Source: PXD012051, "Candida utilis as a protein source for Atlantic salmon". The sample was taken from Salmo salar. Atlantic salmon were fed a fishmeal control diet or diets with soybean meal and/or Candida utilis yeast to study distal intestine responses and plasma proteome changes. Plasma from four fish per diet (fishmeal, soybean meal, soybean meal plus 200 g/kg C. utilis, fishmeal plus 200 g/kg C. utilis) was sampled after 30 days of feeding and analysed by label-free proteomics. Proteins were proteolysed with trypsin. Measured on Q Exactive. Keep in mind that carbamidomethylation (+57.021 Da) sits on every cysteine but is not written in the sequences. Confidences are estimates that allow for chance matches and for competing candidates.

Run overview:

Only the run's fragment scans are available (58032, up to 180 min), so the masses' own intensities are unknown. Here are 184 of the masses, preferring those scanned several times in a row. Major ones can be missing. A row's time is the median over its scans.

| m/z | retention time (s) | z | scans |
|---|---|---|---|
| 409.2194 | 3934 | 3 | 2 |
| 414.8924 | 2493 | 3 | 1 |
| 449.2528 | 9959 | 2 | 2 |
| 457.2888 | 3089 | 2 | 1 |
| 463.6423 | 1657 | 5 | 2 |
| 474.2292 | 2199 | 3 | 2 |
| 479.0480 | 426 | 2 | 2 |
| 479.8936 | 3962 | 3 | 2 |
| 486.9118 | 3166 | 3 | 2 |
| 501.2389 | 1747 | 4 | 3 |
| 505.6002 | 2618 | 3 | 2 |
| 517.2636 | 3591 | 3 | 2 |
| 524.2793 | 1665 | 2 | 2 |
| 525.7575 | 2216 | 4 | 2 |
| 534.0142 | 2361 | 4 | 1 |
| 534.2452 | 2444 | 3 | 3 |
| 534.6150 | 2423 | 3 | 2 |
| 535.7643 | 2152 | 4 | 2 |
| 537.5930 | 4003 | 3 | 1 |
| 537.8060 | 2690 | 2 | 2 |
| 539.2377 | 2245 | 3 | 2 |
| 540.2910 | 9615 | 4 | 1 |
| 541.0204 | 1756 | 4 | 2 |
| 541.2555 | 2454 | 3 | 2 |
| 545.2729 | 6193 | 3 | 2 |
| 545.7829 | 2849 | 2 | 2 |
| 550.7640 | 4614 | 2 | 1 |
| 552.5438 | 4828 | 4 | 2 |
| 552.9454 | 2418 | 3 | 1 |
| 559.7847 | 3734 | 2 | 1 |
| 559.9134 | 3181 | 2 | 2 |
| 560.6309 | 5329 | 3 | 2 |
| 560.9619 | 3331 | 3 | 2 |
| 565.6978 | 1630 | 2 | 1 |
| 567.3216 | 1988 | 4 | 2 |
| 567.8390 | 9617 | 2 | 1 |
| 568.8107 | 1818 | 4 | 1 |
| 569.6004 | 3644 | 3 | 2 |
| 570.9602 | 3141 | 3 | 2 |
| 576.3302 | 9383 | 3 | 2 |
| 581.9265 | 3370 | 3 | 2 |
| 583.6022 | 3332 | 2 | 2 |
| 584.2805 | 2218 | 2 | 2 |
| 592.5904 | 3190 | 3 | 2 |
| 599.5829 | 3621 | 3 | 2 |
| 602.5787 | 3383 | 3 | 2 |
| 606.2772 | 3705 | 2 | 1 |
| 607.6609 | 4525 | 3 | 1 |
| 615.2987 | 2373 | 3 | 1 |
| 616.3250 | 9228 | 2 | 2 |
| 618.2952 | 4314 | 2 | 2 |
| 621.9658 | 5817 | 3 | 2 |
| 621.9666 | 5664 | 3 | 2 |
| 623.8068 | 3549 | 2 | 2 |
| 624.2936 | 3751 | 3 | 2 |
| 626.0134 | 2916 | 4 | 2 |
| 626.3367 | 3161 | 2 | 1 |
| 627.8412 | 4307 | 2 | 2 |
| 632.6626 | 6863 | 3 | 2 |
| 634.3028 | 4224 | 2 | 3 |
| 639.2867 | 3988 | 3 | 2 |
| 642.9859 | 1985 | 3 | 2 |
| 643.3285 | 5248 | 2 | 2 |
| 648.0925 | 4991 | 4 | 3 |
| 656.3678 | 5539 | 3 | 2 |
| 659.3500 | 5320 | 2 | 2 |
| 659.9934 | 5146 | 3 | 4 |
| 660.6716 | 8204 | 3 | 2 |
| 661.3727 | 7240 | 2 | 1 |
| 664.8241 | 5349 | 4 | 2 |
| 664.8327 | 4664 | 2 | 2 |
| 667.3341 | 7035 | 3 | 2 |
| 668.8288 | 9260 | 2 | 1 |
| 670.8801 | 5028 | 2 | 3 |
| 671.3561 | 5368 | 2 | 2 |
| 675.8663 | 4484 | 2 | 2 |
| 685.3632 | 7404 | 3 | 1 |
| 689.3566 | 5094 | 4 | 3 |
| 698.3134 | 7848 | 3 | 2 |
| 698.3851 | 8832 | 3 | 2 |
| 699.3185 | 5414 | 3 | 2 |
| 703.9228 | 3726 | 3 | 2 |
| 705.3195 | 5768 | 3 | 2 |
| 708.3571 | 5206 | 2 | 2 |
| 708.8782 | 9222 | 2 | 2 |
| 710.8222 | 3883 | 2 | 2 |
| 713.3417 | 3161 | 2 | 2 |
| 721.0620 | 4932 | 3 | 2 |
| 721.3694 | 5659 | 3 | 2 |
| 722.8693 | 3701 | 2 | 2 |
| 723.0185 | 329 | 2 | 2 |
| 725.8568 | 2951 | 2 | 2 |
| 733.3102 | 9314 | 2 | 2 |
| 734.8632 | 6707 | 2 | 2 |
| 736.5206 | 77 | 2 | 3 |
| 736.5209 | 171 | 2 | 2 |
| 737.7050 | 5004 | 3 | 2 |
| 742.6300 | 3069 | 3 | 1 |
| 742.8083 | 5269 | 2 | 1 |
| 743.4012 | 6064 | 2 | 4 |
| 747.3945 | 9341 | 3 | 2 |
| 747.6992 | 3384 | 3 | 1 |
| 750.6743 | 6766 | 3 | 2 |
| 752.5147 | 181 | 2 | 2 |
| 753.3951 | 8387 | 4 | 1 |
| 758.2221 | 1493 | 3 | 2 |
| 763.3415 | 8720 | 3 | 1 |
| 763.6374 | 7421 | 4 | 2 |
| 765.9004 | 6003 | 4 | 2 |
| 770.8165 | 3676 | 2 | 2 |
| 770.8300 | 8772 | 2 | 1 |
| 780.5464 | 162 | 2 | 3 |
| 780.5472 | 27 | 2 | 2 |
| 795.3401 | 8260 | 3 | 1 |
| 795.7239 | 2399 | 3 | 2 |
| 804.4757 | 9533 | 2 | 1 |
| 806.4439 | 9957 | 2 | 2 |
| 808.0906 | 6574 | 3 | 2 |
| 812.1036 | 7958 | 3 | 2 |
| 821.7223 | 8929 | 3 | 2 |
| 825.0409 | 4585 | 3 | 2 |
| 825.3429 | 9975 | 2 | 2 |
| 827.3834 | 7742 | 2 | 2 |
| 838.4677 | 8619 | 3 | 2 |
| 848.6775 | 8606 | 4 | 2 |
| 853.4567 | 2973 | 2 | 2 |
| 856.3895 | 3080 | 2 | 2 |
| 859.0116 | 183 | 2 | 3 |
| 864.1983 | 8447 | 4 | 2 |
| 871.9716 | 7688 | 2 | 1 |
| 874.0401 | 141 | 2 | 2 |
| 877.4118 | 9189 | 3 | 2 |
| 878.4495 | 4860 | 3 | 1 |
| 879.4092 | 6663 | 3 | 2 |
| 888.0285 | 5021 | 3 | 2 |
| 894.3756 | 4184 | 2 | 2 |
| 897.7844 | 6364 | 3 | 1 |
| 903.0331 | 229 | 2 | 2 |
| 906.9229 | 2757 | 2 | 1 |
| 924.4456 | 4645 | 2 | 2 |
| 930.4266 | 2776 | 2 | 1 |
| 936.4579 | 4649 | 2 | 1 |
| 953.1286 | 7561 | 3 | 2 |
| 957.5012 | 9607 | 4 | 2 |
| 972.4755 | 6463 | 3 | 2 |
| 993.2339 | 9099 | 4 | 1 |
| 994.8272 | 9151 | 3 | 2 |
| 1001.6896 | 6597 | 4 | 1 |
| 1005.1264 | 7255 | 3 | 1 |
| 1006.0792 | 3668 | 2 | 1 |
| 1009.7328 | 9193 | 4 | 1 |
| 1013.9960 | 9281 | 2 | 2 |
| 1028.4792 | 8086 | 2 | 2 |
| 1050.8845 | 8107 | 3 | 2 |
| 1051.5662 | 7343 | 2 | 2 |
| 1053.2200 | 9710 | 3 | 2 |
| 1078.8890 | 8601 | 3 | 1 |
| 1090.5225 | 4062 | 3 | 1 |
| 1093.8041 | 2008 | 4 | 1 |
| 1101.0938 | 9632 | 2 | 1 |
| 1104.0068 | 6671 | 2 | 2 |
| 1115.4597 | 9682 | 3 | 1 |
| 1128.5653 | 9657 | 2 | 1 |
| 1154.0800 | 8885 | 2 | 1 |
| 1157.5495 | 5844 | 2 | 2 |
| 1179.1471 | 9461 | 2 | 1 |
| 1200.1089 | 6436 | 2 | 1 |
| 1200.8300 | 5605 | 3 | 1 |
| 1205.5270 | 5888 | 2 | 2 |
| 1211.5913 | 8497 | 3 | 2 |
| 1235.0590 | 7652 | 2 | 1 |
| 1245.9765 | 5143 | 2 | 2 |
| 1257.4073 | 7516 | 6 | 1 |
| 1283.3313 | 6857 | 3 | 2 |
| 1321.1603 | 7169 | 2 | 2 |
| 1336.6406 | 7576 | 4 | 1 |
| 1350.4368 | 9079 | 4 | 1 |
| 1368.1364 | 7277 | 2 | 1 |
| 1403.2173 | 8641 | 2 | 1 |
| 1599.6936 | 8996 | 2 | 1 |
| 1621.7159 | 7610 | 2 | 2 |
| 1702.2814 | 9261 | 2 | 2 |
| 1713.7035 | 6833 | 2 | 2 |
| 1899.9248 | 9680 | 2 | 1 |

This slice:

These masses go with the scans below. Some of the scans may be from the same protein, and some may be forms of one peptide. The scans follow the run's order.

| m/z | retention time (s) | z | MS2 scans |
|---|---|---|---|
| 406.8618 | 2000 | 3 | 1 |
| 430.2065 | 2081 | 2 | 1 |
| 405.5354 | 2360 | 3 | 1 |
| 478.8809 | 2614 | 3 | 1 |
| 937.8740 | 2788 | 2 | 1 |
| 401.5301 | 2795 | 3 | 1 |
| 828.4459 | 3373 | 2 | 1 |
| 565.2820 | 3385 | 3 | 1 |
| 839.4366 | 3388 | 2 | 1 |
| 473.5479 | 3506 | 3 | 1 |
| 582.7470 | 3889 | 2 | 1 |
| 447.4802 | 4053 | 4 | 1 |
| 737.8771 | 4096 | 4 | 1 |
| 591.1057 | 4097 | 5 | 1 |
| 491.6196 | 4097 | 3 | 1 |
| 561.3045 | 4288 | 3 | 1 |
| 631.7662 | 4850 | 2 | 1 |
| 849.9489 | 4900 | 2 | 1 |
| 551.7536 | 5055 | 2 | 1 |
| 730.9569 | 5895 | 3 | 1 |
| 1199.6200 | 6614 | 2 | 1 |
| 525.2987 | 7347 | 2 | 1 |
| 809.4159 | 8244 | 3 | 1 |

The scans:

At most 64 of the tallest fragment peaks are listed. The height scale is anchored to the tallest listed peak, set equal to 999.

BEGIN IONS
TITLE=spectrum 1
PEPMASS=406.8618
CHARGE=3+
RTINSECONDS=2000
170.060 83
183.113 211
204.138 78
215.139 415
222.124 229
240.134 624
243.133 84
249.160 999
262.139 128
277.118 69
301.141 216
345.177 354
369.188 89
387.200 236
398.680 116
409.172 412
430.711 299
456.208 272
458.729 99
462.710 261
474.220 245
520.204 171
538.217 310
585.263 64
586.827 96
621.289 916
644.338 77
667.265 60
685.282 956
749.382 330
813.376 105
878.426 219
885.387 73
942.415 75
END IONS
Peaks accounted for:
249.16,a2
685.28,y5
621.29,y5-CH4SO
215.14,int(IE-CO)
409.17,y3
345.18,y3-CH4SO
749.38,y6-CH4SO
538.22,y4
462.71,y7-H2O++
474.22,y4-CH4SO
878.43,y7-CH4SO
520.20,y4-H2O
262.14,y2
398.68,y6-NH3++
813.38,y6
243.13,int(IE)
942.42,y7
277.12,int(FE)
667.27,y5-H2O
Best candidate: YIEKFEM[Oxidation]DK
Certainty: firm
Protein: Complement C3 (LOC106595495, A0A1S3QRL5)

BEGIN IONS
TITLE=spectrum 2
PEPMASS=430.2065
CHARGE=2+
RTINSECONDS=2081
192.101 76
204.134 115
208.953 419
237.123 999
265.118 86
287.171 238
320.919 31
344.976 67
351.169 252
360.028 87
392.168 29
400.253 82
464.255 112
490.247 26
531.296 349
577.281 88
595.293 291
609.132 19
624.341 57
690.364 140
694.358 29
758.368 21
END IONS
Peaks accounted for:
237.12,a2
531.30,y5-CH4SO
595.29,y5
351.17,y3
287.17,y3-CH4SO
204.13,y2
464.26,y4
265.12,b2
400.25,y4-CH4SO
694.36,y6-CH4SO
392.17,int(MIM[Oxidation])
Best candidate: TYMIM[Oxidation]GK
Certainty: firm
Protein: Complement C3 (LOC106595495, A0A1S3QRL5)

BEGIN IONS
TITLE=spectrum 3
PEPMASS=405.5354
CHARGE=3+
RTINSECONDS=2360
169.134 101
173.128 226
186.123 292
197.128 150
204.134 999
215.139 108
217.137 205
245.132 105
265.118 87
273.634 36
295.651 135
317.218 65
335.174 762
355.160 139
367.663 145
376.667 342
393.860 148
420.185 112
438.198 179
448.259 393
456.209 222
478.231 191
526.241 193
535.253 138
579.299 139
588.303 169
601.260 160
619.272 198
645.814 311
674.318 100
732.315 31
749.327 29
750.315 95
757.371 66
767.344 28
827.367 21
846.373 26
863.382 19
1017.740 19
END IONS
Peaks accounted for:
204.13,y2
335.17,y3
448.26,y4
186.12,y2-H2O
456.21,b4-NH3
217.14,int(MI-CO)
619.27,b5-NH3
579.30,y5
355.16,b3-NH3
535.25,y9-NH3++
245.13,int(MI)
750.32,b6-NH3
265.12,int(TY)
749.33,b6-H2O
767.34,b6
Best candidate: QDKTYMIMGK
Certainty: good
Protein: Complement C3 (LOC106595495, A0A1S3QRL5)

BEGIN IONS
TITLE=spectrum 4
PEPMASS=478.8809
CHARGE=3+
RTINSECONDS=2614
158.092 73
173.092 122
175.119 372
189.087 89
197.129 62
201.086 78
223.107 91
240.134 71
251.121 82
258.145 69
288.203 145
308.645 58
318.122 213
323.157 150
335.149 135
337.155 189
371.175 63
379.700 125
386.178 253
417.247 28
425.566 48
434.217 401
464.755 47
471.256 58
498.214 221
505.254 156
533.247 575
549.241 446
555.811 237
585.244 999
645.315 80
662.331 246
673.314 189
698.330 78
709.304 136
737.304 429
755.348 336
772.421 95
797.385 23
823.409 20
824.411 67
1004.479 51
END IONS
Peaks accounted for:
585.24,y4
533.25,b4
737.30,b6
175.12,y1
755.35,y6
386.18,b3
498.21,y3
318.12,y2-NH3
505.25,a4
709.30,a6
335.15,y2
698.33,y5
158.09,y1-NH3
240.13,int(GLS-H2O)
258.15,int(GLS)
Best candidate: NRDFM[Oxidation]GLSYCR
Certainty: firm
Protein: Complement C3 (LOC106595495, A0A1S3QRL5)

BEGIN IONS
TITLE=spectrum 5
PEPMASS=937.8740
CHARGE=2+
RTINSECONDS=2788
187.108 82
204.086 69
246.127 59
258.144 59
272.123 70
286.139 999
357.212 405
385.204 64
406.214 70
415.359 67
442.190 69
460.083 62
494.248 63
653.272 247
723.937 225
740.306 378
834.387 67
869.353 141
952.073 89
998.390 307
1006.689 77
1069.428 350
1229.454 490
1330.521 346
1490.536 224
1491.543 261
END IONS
Peaks accounted for:
286.14,b3
1229.45,y10
357.21,a4
740.31,y6
1069.43,y9
1330.52,y11
998.39,y8
1491.54,y12 13C
653.27,y5
1490.54,y12
869.35,y7
272.12,int(GDV)
406.21,y3
385.20,b4
258.14,a3
Best candidate: LGDVCTCAEESCSMQK
Certainty: firm
Protein: Complement C3 (LOC106595495, A0A1S3QRL5)

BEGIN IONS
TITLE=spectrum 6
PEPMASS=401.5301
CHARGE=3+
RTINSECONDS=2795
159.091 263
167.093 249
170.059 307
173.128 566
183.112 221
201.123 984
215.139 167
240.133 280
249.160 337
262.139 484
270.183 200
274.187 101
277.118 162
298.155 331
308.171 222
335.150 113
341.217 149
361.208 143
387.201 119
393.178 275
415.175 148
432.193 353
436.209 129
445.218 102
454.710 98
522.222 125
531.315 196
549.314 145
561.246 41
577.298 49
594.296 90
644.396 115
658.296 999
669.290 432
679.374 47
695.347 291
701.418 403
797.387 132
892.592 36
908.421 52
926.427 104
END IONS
Compared with scan 1, the neutral mass is about 16.00 Da lighter. Shared peaks include that scan's y2. Moved by the same mass: scan 1's y3 to 393.18, y4 to 522.22, y5 to 669.29, y6 to 797.39, y7 to 926.43.
Peaks accounted for:
262.14,y2
669.29,y5
249.16,a2
393.18,y3
797.39,y6
522.22,y4
335.15,y5++
926.43,y7
454.71,y7-H2O++
908.42,y7-H2O
Best candidate: YIEKFEMDK
Certainty: firm
Protein: Complement C3 (LOC106595495, A0A1S3QRL5)

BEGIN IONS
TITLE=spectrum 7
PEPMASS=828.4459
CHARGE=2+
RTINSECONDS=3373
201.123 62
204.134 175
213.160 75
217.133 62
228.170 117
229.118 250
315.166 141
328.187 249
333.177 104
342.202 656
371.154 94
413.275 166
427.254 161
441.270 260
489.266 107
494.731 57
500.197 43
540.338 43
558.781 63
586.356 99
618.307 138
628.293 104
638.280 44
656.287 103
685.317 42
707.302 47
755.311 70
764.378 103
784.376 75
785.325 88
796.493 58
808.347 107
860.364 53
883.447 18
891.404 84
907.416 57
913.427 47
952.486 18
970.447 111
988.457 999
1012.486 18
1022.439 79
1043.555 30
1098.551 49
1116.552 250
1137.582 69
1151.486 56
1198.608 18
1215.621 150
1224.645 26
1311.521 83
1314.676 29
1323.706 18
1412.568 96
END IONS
Peaks accounted for:
988.46,y10
342.20,b3
441.27,b4
229.12,b2
1116.55,y11
328.19,int(DLV)
204.13,y2
413.28,a4
427.25,int(DLVV)
1215.62,y12
315.17,y3-H2O
618.31,y6
228.17,int(VK)
970.45,y10-H2O
489.27,y5
333.18,y3
371.15,int(PGTD)
891.40,y9
213.16,int(LV)
558.78,y11++
201.12,a2
494.73,y10++
1098.55,y11-H2O
500.20,int(PGTDE)
540.34,b5
1224.65,b12
1323.71,b13
Best candidate: IDLVVKPGTDEGVEGK
Certainty: firm
Protein: Complement C3 (LOC106595495, A0A1S3QRL5)

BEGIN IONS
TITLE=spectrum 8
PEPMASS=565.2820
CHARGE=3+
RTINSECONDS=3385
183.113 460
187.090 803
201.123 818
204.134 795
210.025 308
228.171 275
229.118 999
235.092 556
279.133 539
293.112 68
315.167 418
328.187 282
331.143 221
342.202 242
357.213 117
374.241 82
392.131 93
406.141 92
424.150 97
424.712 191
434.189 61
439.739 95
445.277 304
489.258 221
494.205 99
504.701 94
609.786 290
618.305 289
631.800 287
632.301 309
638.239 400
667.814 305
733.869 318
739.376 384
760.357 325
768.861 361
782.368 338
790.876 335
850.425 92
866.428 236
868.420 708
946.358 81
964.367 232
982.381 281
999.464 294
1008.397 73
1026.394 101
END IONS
Relative to scan 7, this peptide measures about 37.95 Da heavier. Shared peaks include that scan's b2, b3, y2 and y6. Moved by the same mass: that scan's y10 to 1026.39.
Peaks accounted for:
229.12,b2
201.12,a2
204.13,y2
315.17,y3-H2O
782.37,y15-NH3++
790.88,y15++
632.30,b12++ 13C
667.81,y13-H2O++
618.31,y6
631.80,b12++
328.19,int(DLV)
342.20,b3
1026.39,y10
504.70,y10-H2O++
374.24,b7-H2O++
1008.40,y10-H2O
Best candidate: IDLVVKPGTDEGVEGK plus a calcium ion in place of two protons (+37.947 Da), site not determined
Certainty: good
Protein: Complement C3 (LOC106595495, A0A1S3QRL5)

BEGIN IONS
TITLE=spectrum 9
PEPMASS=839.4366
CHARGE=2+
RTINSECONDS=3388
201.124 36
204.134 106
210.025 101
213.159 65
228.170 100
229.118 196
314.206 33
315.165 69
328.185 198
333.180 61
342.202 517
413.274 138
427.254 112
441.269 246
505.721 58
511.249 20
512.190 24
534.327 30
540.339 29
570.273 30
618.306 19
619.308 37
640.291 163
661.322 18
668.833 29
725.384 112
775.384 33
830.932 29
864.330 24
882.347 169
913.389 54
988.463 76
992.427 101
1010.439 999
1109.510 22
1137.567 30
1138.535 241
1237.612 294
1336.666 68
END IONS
Compared with scan 7, the neutral mass is about 21.98 Da heavier. Recurring here: that scan's b2, b3, b4, b5, y2 and y3. Moved by the same mass, divided by the ion's charge: that scan's y6 to 640.29, y9 to 913.39, y10 to 1010.44, y10++ to 505.72, y11 to 1138.54.
Peaks accounted for:
1010.44,y10
342.20,b3
1237.61,y12
441.27,b4
1138.54,y11
328.19,int(DLV)
229.12,b2
640.29,y6
413.27,a4
427.25,int(DLVV)
725.38,y14++
204.13,y2
992.43,y10-H2O
228.17,int(VK)
315.17,y3-H2O
1336.67,y13
213.16,int(LV)
333.18,y3
505.72,y10++
913.39,y9
619.31,y12++
201.12,a2
314.21,a3
830.93,parent-NH3++
668.83,y13++
540.34,b5
Best candidate: IDLVVKPGTDEGVEGK with a sodium ion in place of a proton (+21.982 Da) (unlocalised)
Certainty: good
Protein: Complement C3 (LOC106595495, A0A1S3QRL5)

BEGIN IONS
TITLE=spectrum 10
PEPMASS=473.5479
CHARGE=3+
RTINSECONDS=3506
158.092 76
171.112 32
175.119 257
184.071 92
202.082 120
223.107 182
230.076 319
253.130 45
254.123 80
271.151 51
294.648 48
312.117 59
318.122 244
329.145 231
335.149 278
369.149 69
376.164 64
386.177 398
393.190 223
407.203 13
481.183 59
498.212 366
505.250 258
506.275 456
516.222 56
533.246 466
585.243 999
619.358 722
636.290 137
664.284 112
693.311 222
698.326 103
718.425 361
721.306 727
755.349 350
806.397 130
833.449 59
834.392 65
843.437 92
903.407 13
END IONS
Against scan 4, the neutral mass is about 16.00 Da lighter. Recurring here: scan 4's b3, b4, y1, y2, y3, y4, y5 and y6. Moved by the same mass: scan 4's b6 to 721.31.
Peaks accounted for:
585.24,y4
721.31,b6
533.25,b4
386.18,b3
498.21,y3
755.35,y6
335.15,y2
505.25,a4
175.12,y1
318.12,y2-NH3
693.31,a6
636.29,a5
806.40,a7
664.28,b5
698.33,y5
254.12,b2-NH3
158.09,y1-NH3
369.15,b3-NH3
834.39,b7
481.18,y3-NH3
516.22,b4-NH3
271.15,b2
171.11,int(GL)
903.41,b8-H2O
Best candidate: NRDFMGLSYCR
Certainty: firm
Protein: Complement C3 (LOC106595495, A0A1S3QRL5)
Likely also present: NDVLISMR [z=2] - b2 230.08, b3 329.15, y3 393.19, y4 506.28, y5 619.36, y6 718.43, y7 833.45

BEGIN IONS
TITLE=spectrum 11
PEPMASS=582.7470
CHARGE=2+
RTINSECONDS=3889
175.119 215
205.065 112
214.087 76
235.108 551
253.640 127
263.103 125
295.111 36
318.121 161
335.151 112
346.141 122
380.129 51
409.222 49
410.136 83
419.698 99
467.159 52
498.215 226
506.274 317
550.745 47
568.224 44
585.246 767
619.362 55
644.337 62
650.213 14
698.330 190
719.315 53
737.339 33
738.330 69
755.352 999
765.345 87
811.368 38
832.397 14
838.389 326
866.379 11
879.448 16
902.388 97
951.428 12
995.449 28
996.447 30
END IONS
Compared with scan 4, the neutral mass is about 270.14 Da lighter. Shared peaks include that scan's y1, y2, y3, y4, y5 and y6. Moved by the same mass: scan 4's b4 to 263.10 (b2 here), b6 to 467.16 (b4 here).
Peaks accounted for:
755.35,y6
585.25,y4
235.11,a2
838.39,y7-CH4SO
498.22,y3
175.12,y1
698.33,y5
318.12,y2-NH3
263.10,b2
346.14,b3-CH4SO
335.15,y2
205.07,int(M[Oxidation]G)
902.39,y7
410.14,b3
738.33,y6-NH3
467.16,b4
550.75,parent-CH4SO++
568.22,y4-NH3
295.11,int(FM[Oxidation])
737.34,y6-H2O
Best candidate: DFM[Oxidation]GLSYCR
Certainty: firm
Protein: Complement C3 (LOC106595495, A0A1S3QRL5)

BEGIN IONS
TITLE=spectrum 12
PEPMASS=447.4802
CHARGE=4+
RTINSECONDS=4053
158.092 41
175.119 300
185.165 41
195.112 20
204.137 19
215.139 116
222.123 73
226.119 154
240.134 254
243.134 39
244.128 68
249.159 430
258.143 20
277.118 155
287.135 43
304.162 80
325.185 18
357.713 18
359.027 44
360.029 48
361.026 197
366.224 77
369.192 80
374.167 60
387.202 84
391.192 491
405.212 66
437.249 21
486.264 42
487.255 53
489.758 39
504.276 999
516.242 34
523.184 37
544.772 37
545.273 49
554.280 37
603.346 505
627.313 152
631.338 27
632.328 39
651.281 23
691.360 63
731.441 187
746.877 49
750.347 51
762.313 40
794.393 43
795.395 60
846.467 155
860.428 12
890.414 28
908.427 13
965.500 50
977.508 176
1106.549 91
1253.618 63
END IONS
Against scan 6, this peptide measures about 584.32 Da heavier. Shifted by that mass, divided by the ion's charge: scan 6's y2 to 846.47 (y7 here), y3 to 977.51 (y8 here), y4 to 1106.55 (y9 here), y5 to 1253.62 (y10 here), y5++ to 627.31 (y10++ here).
Peaks accounted for:
504.28,y4
603.35,y5
391.19,y3
249.16,a2
175.12,y1
240.13,int(EK-H2O)
731.44,y6
977.51,y8
277.12,int(FE)
846.47,y7
627.31,y10++
215.14,int(IE-CO)
1106.55,y9
387.20,int(EKF-H2O)
304.16,y2
366.22,y6++
244.13,y4-NH3++
405.21,int(EKF)
691.36,y11++
1253.62,y10
374.17,y3-NH3
487.26,y4-NH3
545.27,y9-H2O++ 13C
746.88,y12-H2O++
287.14,y2-NH3
486.26,y4-H2O
158.09,y1-NH3
243.13,int(IE)
544.77,y9-H2O++
523.18,int(FEMD)
258.14,int(EK)
357.71,y6-NH3++
Best candidate: YIEKFEMDKVLSER
Certainty: firm
Protein: Complement C3 (LOC106595495, A0A1S3QRL5)

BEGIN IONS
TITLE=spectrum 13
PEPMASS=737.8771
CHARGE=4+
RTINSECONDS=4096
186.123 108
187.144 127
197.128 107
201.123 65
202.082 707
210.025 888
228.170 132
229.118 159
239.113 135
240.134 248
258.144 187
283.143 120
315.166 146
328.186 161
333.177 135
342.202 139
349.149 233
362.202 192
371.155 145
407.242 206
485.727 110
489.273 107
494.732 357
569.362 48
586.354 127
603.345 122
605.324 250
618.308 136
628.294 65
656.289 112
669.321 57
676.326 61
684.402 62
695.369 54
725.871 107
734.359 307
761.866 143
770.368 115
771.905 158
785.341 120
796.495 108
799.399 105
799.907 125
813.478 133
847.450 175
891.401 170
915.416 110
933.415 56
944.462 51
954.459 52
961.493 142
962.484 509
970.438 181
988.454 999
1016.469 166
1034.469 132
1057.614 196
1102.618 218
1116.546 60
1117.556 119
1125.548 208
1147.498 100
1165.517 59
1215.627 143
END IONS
Against scan 7, this peptide measures about 1292.60 Da heavier. The peaks in common include scan 7's y3, y5, y6, y9, y10, y10++, y11 and y12.
Peaks accounted for:
988.45,y10
494.73,y10++
970.44,y10-H2O
891.40,y9
1016.47,b9-H2O
328.19,int(DLV)
771.91,y15++
315.17,y3-H2O
371.16,int(PGTD)
1215.63,y12
342.20,int(IDL)
618.31,y6
333.18,y3
1034.47,b9
187.14,a2
770.37,b7
915.42,b8-H2O
485.73,y10-H2O++
186.12,y2-H2O
489.27,y5
197.13,b2-H2O
1147.50,b10-H2O
1116.55,y11
1165.52,b10
669.32,b6
933.42,b8
Best candidate: LTTHTDTYTMKIDLVVKPGTDEGVEGK
Certainty: firm
Protein: Complement C3 (LOC106595495, A0A1S3QRL5)

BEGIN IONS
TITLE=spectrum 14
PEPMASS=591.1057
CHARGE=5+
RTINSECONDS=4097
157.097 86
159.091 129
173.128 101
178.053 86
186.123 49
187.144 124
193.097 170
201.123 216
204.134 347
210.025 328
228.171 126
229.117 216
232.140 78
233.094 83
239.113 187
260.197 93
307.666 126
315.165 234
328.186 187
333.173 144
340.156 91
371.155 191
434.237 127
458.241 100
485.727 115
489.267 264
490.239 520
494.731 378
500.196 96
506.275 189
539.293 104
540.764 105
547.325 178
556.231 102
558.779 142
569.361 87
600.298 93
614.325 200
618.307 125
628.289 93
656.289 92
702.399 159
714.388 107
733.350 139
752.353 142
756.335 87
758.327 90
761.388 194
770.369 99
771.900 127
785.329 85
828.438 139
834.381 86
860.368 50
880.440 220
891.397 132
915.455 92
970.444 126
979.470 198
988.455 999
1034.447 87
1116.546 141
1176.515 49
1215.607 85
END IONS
Peaks accounted for:
988.46,y10
494.73,y10++
204.13,y2
489.27,y5
315.17,y3-H2O
201.12,int(ID-CO)
229.12,int(ID)
371.16,int(PGTD)
239.11,int(TH)
328.19,int(DLV)
333.17,y3
752.35,b7-H2O
558.78,y11++
1116.55,y11
828.44,y16++
891.40,y9
771.90,y15++
970.44,y10-H2O
228.17,int(VK)
618.31,y6
187.14,a2
485.73,y10-H2O++
714.39,y14++
770.37,b7
500.20,int(PGTDE)
600.30,y6-H2O
834.38,y8
157.10,int(GV)
1215.61,y12
233.09,int(TM)
186.12,y2-H2O
Best candidate: LTTHTDTYTMKIDLVVKPGTDEGVEGK isolated at M+3
Certainty: firm
Protein: Complement C3 (LOC106595495, A0A1S3QRL5)

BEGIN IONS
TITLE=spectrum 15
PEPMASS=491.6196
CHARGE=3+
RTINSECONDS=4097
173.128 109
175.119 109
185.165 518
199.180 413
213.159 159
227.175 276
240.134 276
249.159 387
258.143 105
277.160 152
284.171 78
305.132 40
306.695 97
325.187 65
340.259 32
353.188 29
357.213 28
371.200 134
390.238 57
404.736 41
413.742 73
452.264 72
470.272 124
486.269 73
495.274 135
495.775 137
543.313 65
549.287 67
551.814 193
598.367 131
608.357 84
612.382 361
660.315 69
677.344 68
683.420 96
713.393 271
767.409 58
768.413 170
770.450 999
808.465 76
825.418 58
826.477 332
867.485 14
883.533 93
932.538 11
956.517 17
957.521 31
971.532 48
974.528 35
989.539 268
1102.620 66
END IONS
Peaks accounted for:
826.48,y7
240.13,b3-H2O
713.39,y6
989.54,y8
551.81,y9++
495.78,y8++ 13C
495.27,y8++
371.20,y3
598.37,y5
470.27,y4
258.14,b3
608.36,y10++
284.17,y2
808.47,y7-H2O
486.27,y8-H2O++
413.74,y7++
452.26,y4-H2O
1102.62,y9
543.31,b10-NH3++
390.24,int(ILY)
971.53,y8-H2O
404.74,y7-H2O++
340.26,int(LIL)
353.19,y3-H2O
357.21,int(LDK)
Best candidate: GSLILYLDKVSHK
Certainty: firm
Protein: Complement C3 (LOC106595495, A0A1S3QRL5)

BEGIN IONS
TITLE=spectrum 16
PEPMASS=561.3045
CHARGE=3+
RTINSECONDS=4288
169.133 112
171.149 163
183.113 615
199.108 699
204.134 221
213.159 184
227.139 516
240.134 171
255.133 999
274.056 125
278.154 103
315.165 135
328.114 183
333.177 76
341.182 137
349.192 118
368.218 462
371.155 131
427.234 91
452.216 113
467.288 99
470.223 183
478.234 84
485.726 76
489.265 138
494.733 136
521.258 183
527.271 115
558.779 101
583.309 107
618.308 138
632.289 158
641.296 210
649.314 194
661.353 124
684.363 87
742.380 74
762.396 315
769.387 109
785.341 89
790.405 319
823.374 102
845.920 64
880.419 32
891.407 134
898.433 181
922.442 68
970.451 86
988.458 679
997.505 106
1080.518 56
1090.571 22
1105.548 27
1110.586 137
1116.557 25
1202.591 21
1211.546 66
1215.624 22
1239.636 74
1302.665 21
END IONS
Compared with scan 7, this peptide measures about 26.01 Da heavier. Shared peaks include scan 7's y5, y6, y9, y10, y10++, y11, y11++ and y12. Moved by the same mass: scan 7's b2 to 255.13, b3 to 368.22, b4 to 467.29.
Peaks accounted for:
255.13,b2
988.46,y10
227.14,a2
368.22,b3
204.13,y2
489.27,y5
618.31,y6
494.73,y10++
315.17,y3-H2O
891.41,y9
371.16,int(PGTD)
558.78,y11++
467.29,b4
970.45,y10-H2O
333.18,y3
485.73,y10-H2O++
1116.56,y11
1215.62,y12
Best candidate: [Delta:H(2)C(2)]-IDLVVKPGTDEGVEGK
Certainty: good
Protein: Complement C3 (LOC106595495, A0A1S3QRL5)

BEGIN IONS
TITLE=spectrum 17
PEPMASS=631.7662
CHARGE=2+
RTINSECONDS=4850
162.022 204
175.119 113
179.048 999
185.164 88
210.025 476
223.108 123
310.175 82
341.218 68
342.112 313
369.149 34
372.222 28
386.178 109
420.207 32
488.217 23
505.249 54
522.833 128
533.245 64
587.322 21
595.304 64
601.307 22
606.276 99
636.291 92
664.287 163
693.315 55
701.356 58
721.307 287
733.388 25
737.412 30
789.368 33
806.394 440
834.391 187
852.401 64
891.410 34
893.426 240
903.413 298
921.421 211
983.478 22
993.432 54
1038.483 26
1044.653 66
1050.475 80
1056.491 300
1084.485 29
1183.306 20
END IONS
Against scan 10, the neutral mass is about 156.10 Da lighter. The peaks in common include that scan's b3, b4, b5, b6 and b7. Moved by the same mass: that scan's y2 to 179.05 (y1 here), y3 to 342.11 (y2 here).
Peaks accounted for:
179.05,y1
806.39,a7
342.11,y2
1056.49,a9
903.41,b8-H2O
721.31,b6
893.43,a8
921.42,b8
834.39,b7
664.29,b5
386.18,b3
636.29,a5
533.25,b4
693.32,a6
505.25,a4
369.15,b3-NH3
1084.49,b9
Best candidate: NRDFMGLSYC
Certainty: firm
Protein: Complement C3 (LOC106595495, A0A1S3QRL5)

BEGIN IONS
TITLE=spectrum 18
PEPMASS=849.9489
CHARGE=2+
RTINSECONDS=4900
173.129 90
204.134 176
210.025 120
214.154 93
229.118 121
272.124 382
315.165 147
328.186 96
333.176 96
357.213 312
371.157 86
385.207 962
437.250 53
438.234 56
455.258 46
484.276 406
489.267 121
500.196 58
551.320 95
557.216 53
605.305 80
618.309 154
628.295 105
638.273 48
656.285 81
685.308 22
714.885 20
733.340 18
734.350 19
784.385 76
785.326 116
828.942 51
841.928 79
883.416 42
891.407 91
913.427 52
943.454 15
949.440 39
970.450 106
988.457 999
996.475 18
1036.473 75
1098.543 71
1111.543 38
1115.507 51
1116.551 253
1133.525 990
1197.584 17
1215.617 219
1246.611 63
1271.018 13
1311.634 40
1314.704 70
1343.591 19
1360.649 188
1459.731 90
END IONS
Against scan 7, this peptide measures about 43.01 Da heavier. Recurring here: scan 7's y2, y3, y5, y6, y9, y10, y11 and y12. Moved by the same mass: that scan's b2 to 272.12, b3 to 385.21, b4 to 484.28.
Peaks accounted for:
988.46,y10
385.21,b3
484.28,b4
272.12,b2
357.21,a3
1116.55,y11
1215.62,y12
204.13,y2
618.31,y6
315.17,y3-H2O
489.27,y5
229.12,int(DL)
970.45,y10-H2O
333.18,y3
328.19,int(DLV)
891.41,y9
371.16,int(PGTD)
1098.54,y11-H2O
500.20,int(PGTDE)
557.22,int(PGTDEG)
733.34,y7
Best candidate: [Carbamyl]-IDLVVKPGTDEGVEGK
Certainty: good
Protein: Complement C3 (LOC106595495, A0A1S3QRL5)

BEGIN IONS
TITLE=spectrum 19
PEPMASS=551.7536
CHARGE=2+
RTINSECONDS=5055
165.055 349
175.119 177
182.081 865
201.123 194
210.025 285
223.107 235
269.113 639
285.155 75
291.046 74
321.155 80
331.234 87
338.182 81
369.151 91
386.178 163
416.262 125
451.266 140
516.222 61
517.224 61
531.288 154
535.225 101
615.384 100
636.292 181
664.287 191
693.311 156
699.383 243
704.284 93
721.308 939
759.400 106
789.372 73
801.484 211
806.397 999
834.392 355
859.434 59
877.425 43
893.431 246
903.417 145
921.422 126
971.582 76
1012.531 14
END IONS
Relative to scan 17, the neutral mass is about 160.03 Da lighter. The peaks in common include scan 17's b3, b5, b6, b7 and b8. Moved by the same mass: scan 17's y2 to 182.08 (y1 here).
Peaks accounted for:
806.40,a7
721.31,b6
182.08,y1
269.11,y2
834.39,b7
893.43,a8
201.12,int(LS)
664.29,b5
636.29,a5
386.18,b3
693.31,a6
903.42,b8-H2O
921.42,b8
704.28,b6-NH3
369.15,b3-NH3
516.22,b4-NH3
Best candidate: NRDFMGLSY
Certainty: firm
Protein: Complement C3 (LOC106595495, A0A1S3QRL5)

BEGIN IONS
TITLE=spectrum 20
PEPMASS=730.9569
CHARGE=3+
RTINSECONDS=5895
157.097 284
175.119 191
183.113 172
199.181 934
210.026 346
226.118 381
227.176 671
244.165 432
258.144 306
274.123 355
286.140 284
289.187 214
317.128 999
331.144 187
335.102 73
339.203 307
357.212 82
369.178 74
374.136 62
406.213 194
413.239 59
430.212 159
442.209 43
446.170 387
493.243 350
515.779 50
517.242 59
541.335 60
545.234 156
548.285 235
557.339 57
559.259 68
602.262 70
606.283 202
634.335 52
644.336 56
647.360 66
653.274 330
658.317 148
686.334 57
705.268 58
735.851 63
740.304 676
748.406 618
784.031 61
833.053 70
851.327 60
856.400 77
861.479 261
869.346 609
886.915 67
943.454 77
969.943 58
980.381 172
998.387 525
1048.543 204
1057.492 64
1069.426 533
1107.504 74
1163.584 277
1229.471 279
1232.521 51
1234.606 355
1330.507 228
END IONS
Relative to scan 5, this peptide measures about 316.12 Da heavier. The peaks in common include scan 5's y3, y5, y6, y7, y8, y9, y10 and y11. Moved by the same mass: that scan's b3 to 602.26 (b5 here).
Peaks accounted for:
317.13,b2
740.30,y6
869.35,y7
1069.43,y9
998.39,y8
446.17,int(CLGD)
493.24,y4
653.27,y5
258.14,y2-NH3
157.10,b1
286.14,int(LGD)
1229.47,y10
1330.51,y11
406.21,y3
331.14,int(CLG)
980.38,y8-H2O
430.21,b3
335.10,int(SCS)
602.26,b5
Best candidate: [Carbamyl]-LCLGDVCTCAEESCSMQK
Certainty: good
Protein: Complement C3 (LOC106595495, A0A1S3QRL5)

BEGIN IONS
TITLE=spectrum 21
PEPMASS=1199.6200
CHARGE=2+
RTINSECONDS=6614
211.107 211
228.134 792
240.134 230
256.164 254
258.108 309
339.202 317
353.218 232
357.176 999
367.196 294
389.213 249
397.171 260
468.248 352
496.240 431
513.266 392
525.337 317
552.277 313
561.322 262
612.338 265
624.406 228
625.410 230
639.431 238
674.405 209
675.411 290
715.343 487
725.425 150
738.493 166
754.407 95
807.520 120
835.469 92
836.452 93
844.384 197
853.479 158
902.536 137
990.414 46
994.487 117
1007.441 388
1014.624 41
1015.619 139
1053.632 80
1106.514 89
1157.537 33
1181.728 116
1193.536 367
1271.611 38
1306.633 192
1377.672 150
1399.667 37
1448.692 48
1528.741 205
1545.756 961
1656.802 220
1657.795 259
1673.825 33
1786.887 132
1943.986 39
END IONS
Peaks accounted for:
357.18,b3
1545.76,y13
228.13,b2
715.34,y5
496.24,b5-NH3
513.27,b5
1007.44,y7
1193.54,y9
339.20,int(LQP)
552.28,y4
258.11,int(QE)
612.34,b6
1657.80,y14-NH3 13C
256.16,int(VGV)
389.21,y3
353.22,int(PAAI)
240.13,int(PAA)
1656.80,y14-NH3
211.11,b2-NH3
1528.74,y13-NH3
844.38,y6
1306.63,y10
853.48,b8
1377.67,y11
725.43,b7
1786.89,y15
836.45,b8-NH3
835.47,b8-H2O
1106.51,y8
1448.69,y12
990.41,y7-NH3
1673.83,y14
Best candidate: VQEVGVLQPAAISVYEYYNQK
Certainty: firm
Protein: Complement C3 (LOC106595495, A0A1S3QRL5)

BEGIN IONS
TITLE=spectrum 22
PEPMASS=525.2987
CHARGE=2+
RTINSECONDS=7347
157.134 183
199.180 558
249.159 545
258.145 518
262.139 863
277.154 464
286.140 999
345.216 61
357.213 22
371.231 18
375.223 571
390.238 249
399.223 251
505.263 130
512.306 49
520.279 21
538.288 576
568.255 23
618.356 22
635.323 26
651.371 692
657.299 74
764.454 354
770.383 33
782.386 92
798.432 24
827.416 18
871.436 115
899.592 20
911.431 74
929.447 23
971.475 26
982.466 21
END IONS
Peaks accounted for:
286.14,b3
262.14,y2
651.37,y5
538.29,y4
375.22,y3
249.16,int(LY-CO)
258.15,a3
277.15,int(LY)
764.45,y6
399.22,b4
390.24,int(ILY)
505.26,int(LYLD)
512.31,b5
357.21,y3-H2O
520.28,y4-H2O
371.23,a4
Best candidate: [Formyl]-GSLILYLDK
Certainty: fair
Other contenders: GS[Formyl]LILYLDK [speculative]
Protein: Complement C3 (LOC106595495, A0A1S3QRL5)

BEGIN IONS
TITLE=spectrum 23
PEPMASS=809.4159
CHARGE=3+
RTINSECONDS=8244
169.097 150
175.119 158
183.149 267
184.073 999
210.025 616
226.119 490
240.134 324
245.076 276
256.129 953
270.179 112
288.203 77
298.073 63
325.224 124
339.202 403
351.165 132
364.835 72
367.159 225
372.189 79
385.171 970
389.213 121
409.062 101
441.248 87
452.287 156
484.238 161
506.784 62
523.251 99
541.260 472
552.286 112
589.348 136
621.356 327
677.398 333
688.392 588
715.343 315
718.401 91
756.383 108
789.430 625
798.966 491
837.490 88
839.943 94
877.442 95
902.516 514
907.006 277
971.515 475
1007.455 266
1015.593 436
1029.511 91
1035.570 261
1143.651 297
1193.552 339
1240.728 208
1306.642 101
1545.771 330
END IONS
Compared with scan 21, this peptide measures about 28.00 Da heavier. Recurring here: that scan's y3, y4, y5, y7, y9, y10 and y13. Moved by the same mass: scan 21's b2 to 256.13, b3 to 385.17, b5 to 541.26.
Peaks accounted for:
385.17,b3
256.13,b2
541.26,b5
339.20,int(LQP)
1193.55,y9
1545.77,y13
240.13,int(PAA)
715.34,y5
1007.46,y7
367.16,b3-H2O
484.24,b4
389.21,y3
552.29,y4
270.18,int(GVL)
1306.64,y10
523.25,b5-H2O
372.19,y3-NH3
Best candidate: [Formyl]-VQEVGVLQPAAISVYEYYNQK
Certainty: good
Protein: Complement C3 (LOC106595495, A0A1S3QRL5)

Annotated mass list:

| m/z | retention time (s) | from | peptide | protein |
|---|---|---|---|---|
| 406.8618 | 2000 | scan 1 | YIEKFEM[Oxidation]DK | Complement C3 (A0A1S3QRL5) |
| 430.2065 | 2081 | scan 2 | TYMIM[Oxidation]GK | Complement C3 (A0A1S3QRL5) |
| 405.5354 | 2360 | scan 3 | QDKTYMIMGK | Complement C3 (A0A1S3QRL5) |
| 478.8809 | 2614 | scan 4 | NRDFM[Oxidation]GLSYCR | Complement C3 (A0A1S3QRL5) |
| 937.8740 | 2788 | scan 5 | LGDVCTCAEESCSMQK | Complement C3 (A0A1S3QRL5) |
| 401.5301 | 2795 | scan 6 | YIEKFEMDK | Complement C3 (A0A1S3QRL5) |
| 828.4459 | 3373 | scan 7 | IDLVVKPGTDEGVEGK | Complement C3 (A0A1S3QRL5) |
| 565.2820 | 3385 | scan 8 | IDLVVKPGTDEGVEGK, carrying a calcium ion in place of two protons (+37.947 Da) at an undetermined site | Complement C3 (A0A1S3QRL5) |
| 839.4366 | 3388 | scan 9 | IDLVVKPGTDEGVEGK with a sodium ion in place of a proton (+21.982 Da); the site is not settled | Complement C3 (A0A1S3QRL5) |
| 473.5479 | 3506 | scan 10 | NRDFMGLSYCR | Complement C3 (A0A1S3QRL5) |
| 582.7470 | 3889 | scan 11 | DFM[Oxidation]GLSYCR | Complement C3 (A0A1S3QRL5) |
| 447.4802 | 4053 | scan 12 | YIEKFEMDKVLSER | Complement C3 (A0A1S3QRL5) |
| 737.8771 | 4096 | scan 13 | LTTHTDTYTMKIDLVVKPGTDEGVEGK | Complement C3 (A0A1S3QRL5) |
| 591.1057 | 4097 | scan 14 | LTTHTDTYTMKIDLVVKPGTDEGVEGK isolated at M+3 | Complement C3 (A0A1S3QRL5) |
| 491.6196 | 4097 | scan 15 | GSLILYLDKVSHK | Complement C3 (A0A1S3QRL5) |
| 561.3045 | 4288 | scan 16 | [Delta:H(2)C(2)]-IDLVVKPGTDEGVEGK | Complement C3 (A0A1S3QRL5) |
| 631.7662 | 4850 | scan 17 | NRDFMGLSYC | Complement C3 (A0A1S3QRL5) |
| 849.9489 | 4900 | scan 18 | [Carbamyl]-IDLVVKPGTDEGVEGK | Complement C3 (A0A1S3QRL5) |
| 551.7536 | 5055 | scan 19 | NRDFMGLSY | Complement C3 (A0A1S3QRL5) |
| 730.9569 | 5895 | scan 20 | [Carbamyl]-LCLGDVCTCAEESCSMQK | Complement C3 (A0A1S3QRL5) |
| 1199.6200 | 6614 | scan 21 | VQEVGVLQPAAISVYEYYNQK | Complement C3 (A0A1S3QRL5) |
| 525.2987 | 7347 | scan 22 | [Formyl]-GSLILYLDK (site uncertain) | Complement C3 (A0A1S3QRL5) |
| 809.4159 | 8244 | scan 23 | [Formyl]-VQEVGVLQPAAISVYEYYNQK | Complement C3 (A0A1S3QRL5) |

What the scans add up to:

- Scans 1, 2, 3, 4, 5, 6, 7, 8, 9, 10, 11, 12, 13, 14, 15, 16, 17, 18, 19, 20, 21, 22 and 23: 15 peptides of Complement C3 (LOC106595495, A0A1S3QRL5). These scans cover residues 1428-1454, 1466-1486, 1504-1521, 1551-1588 and 1595-1604 of its 1664 residues.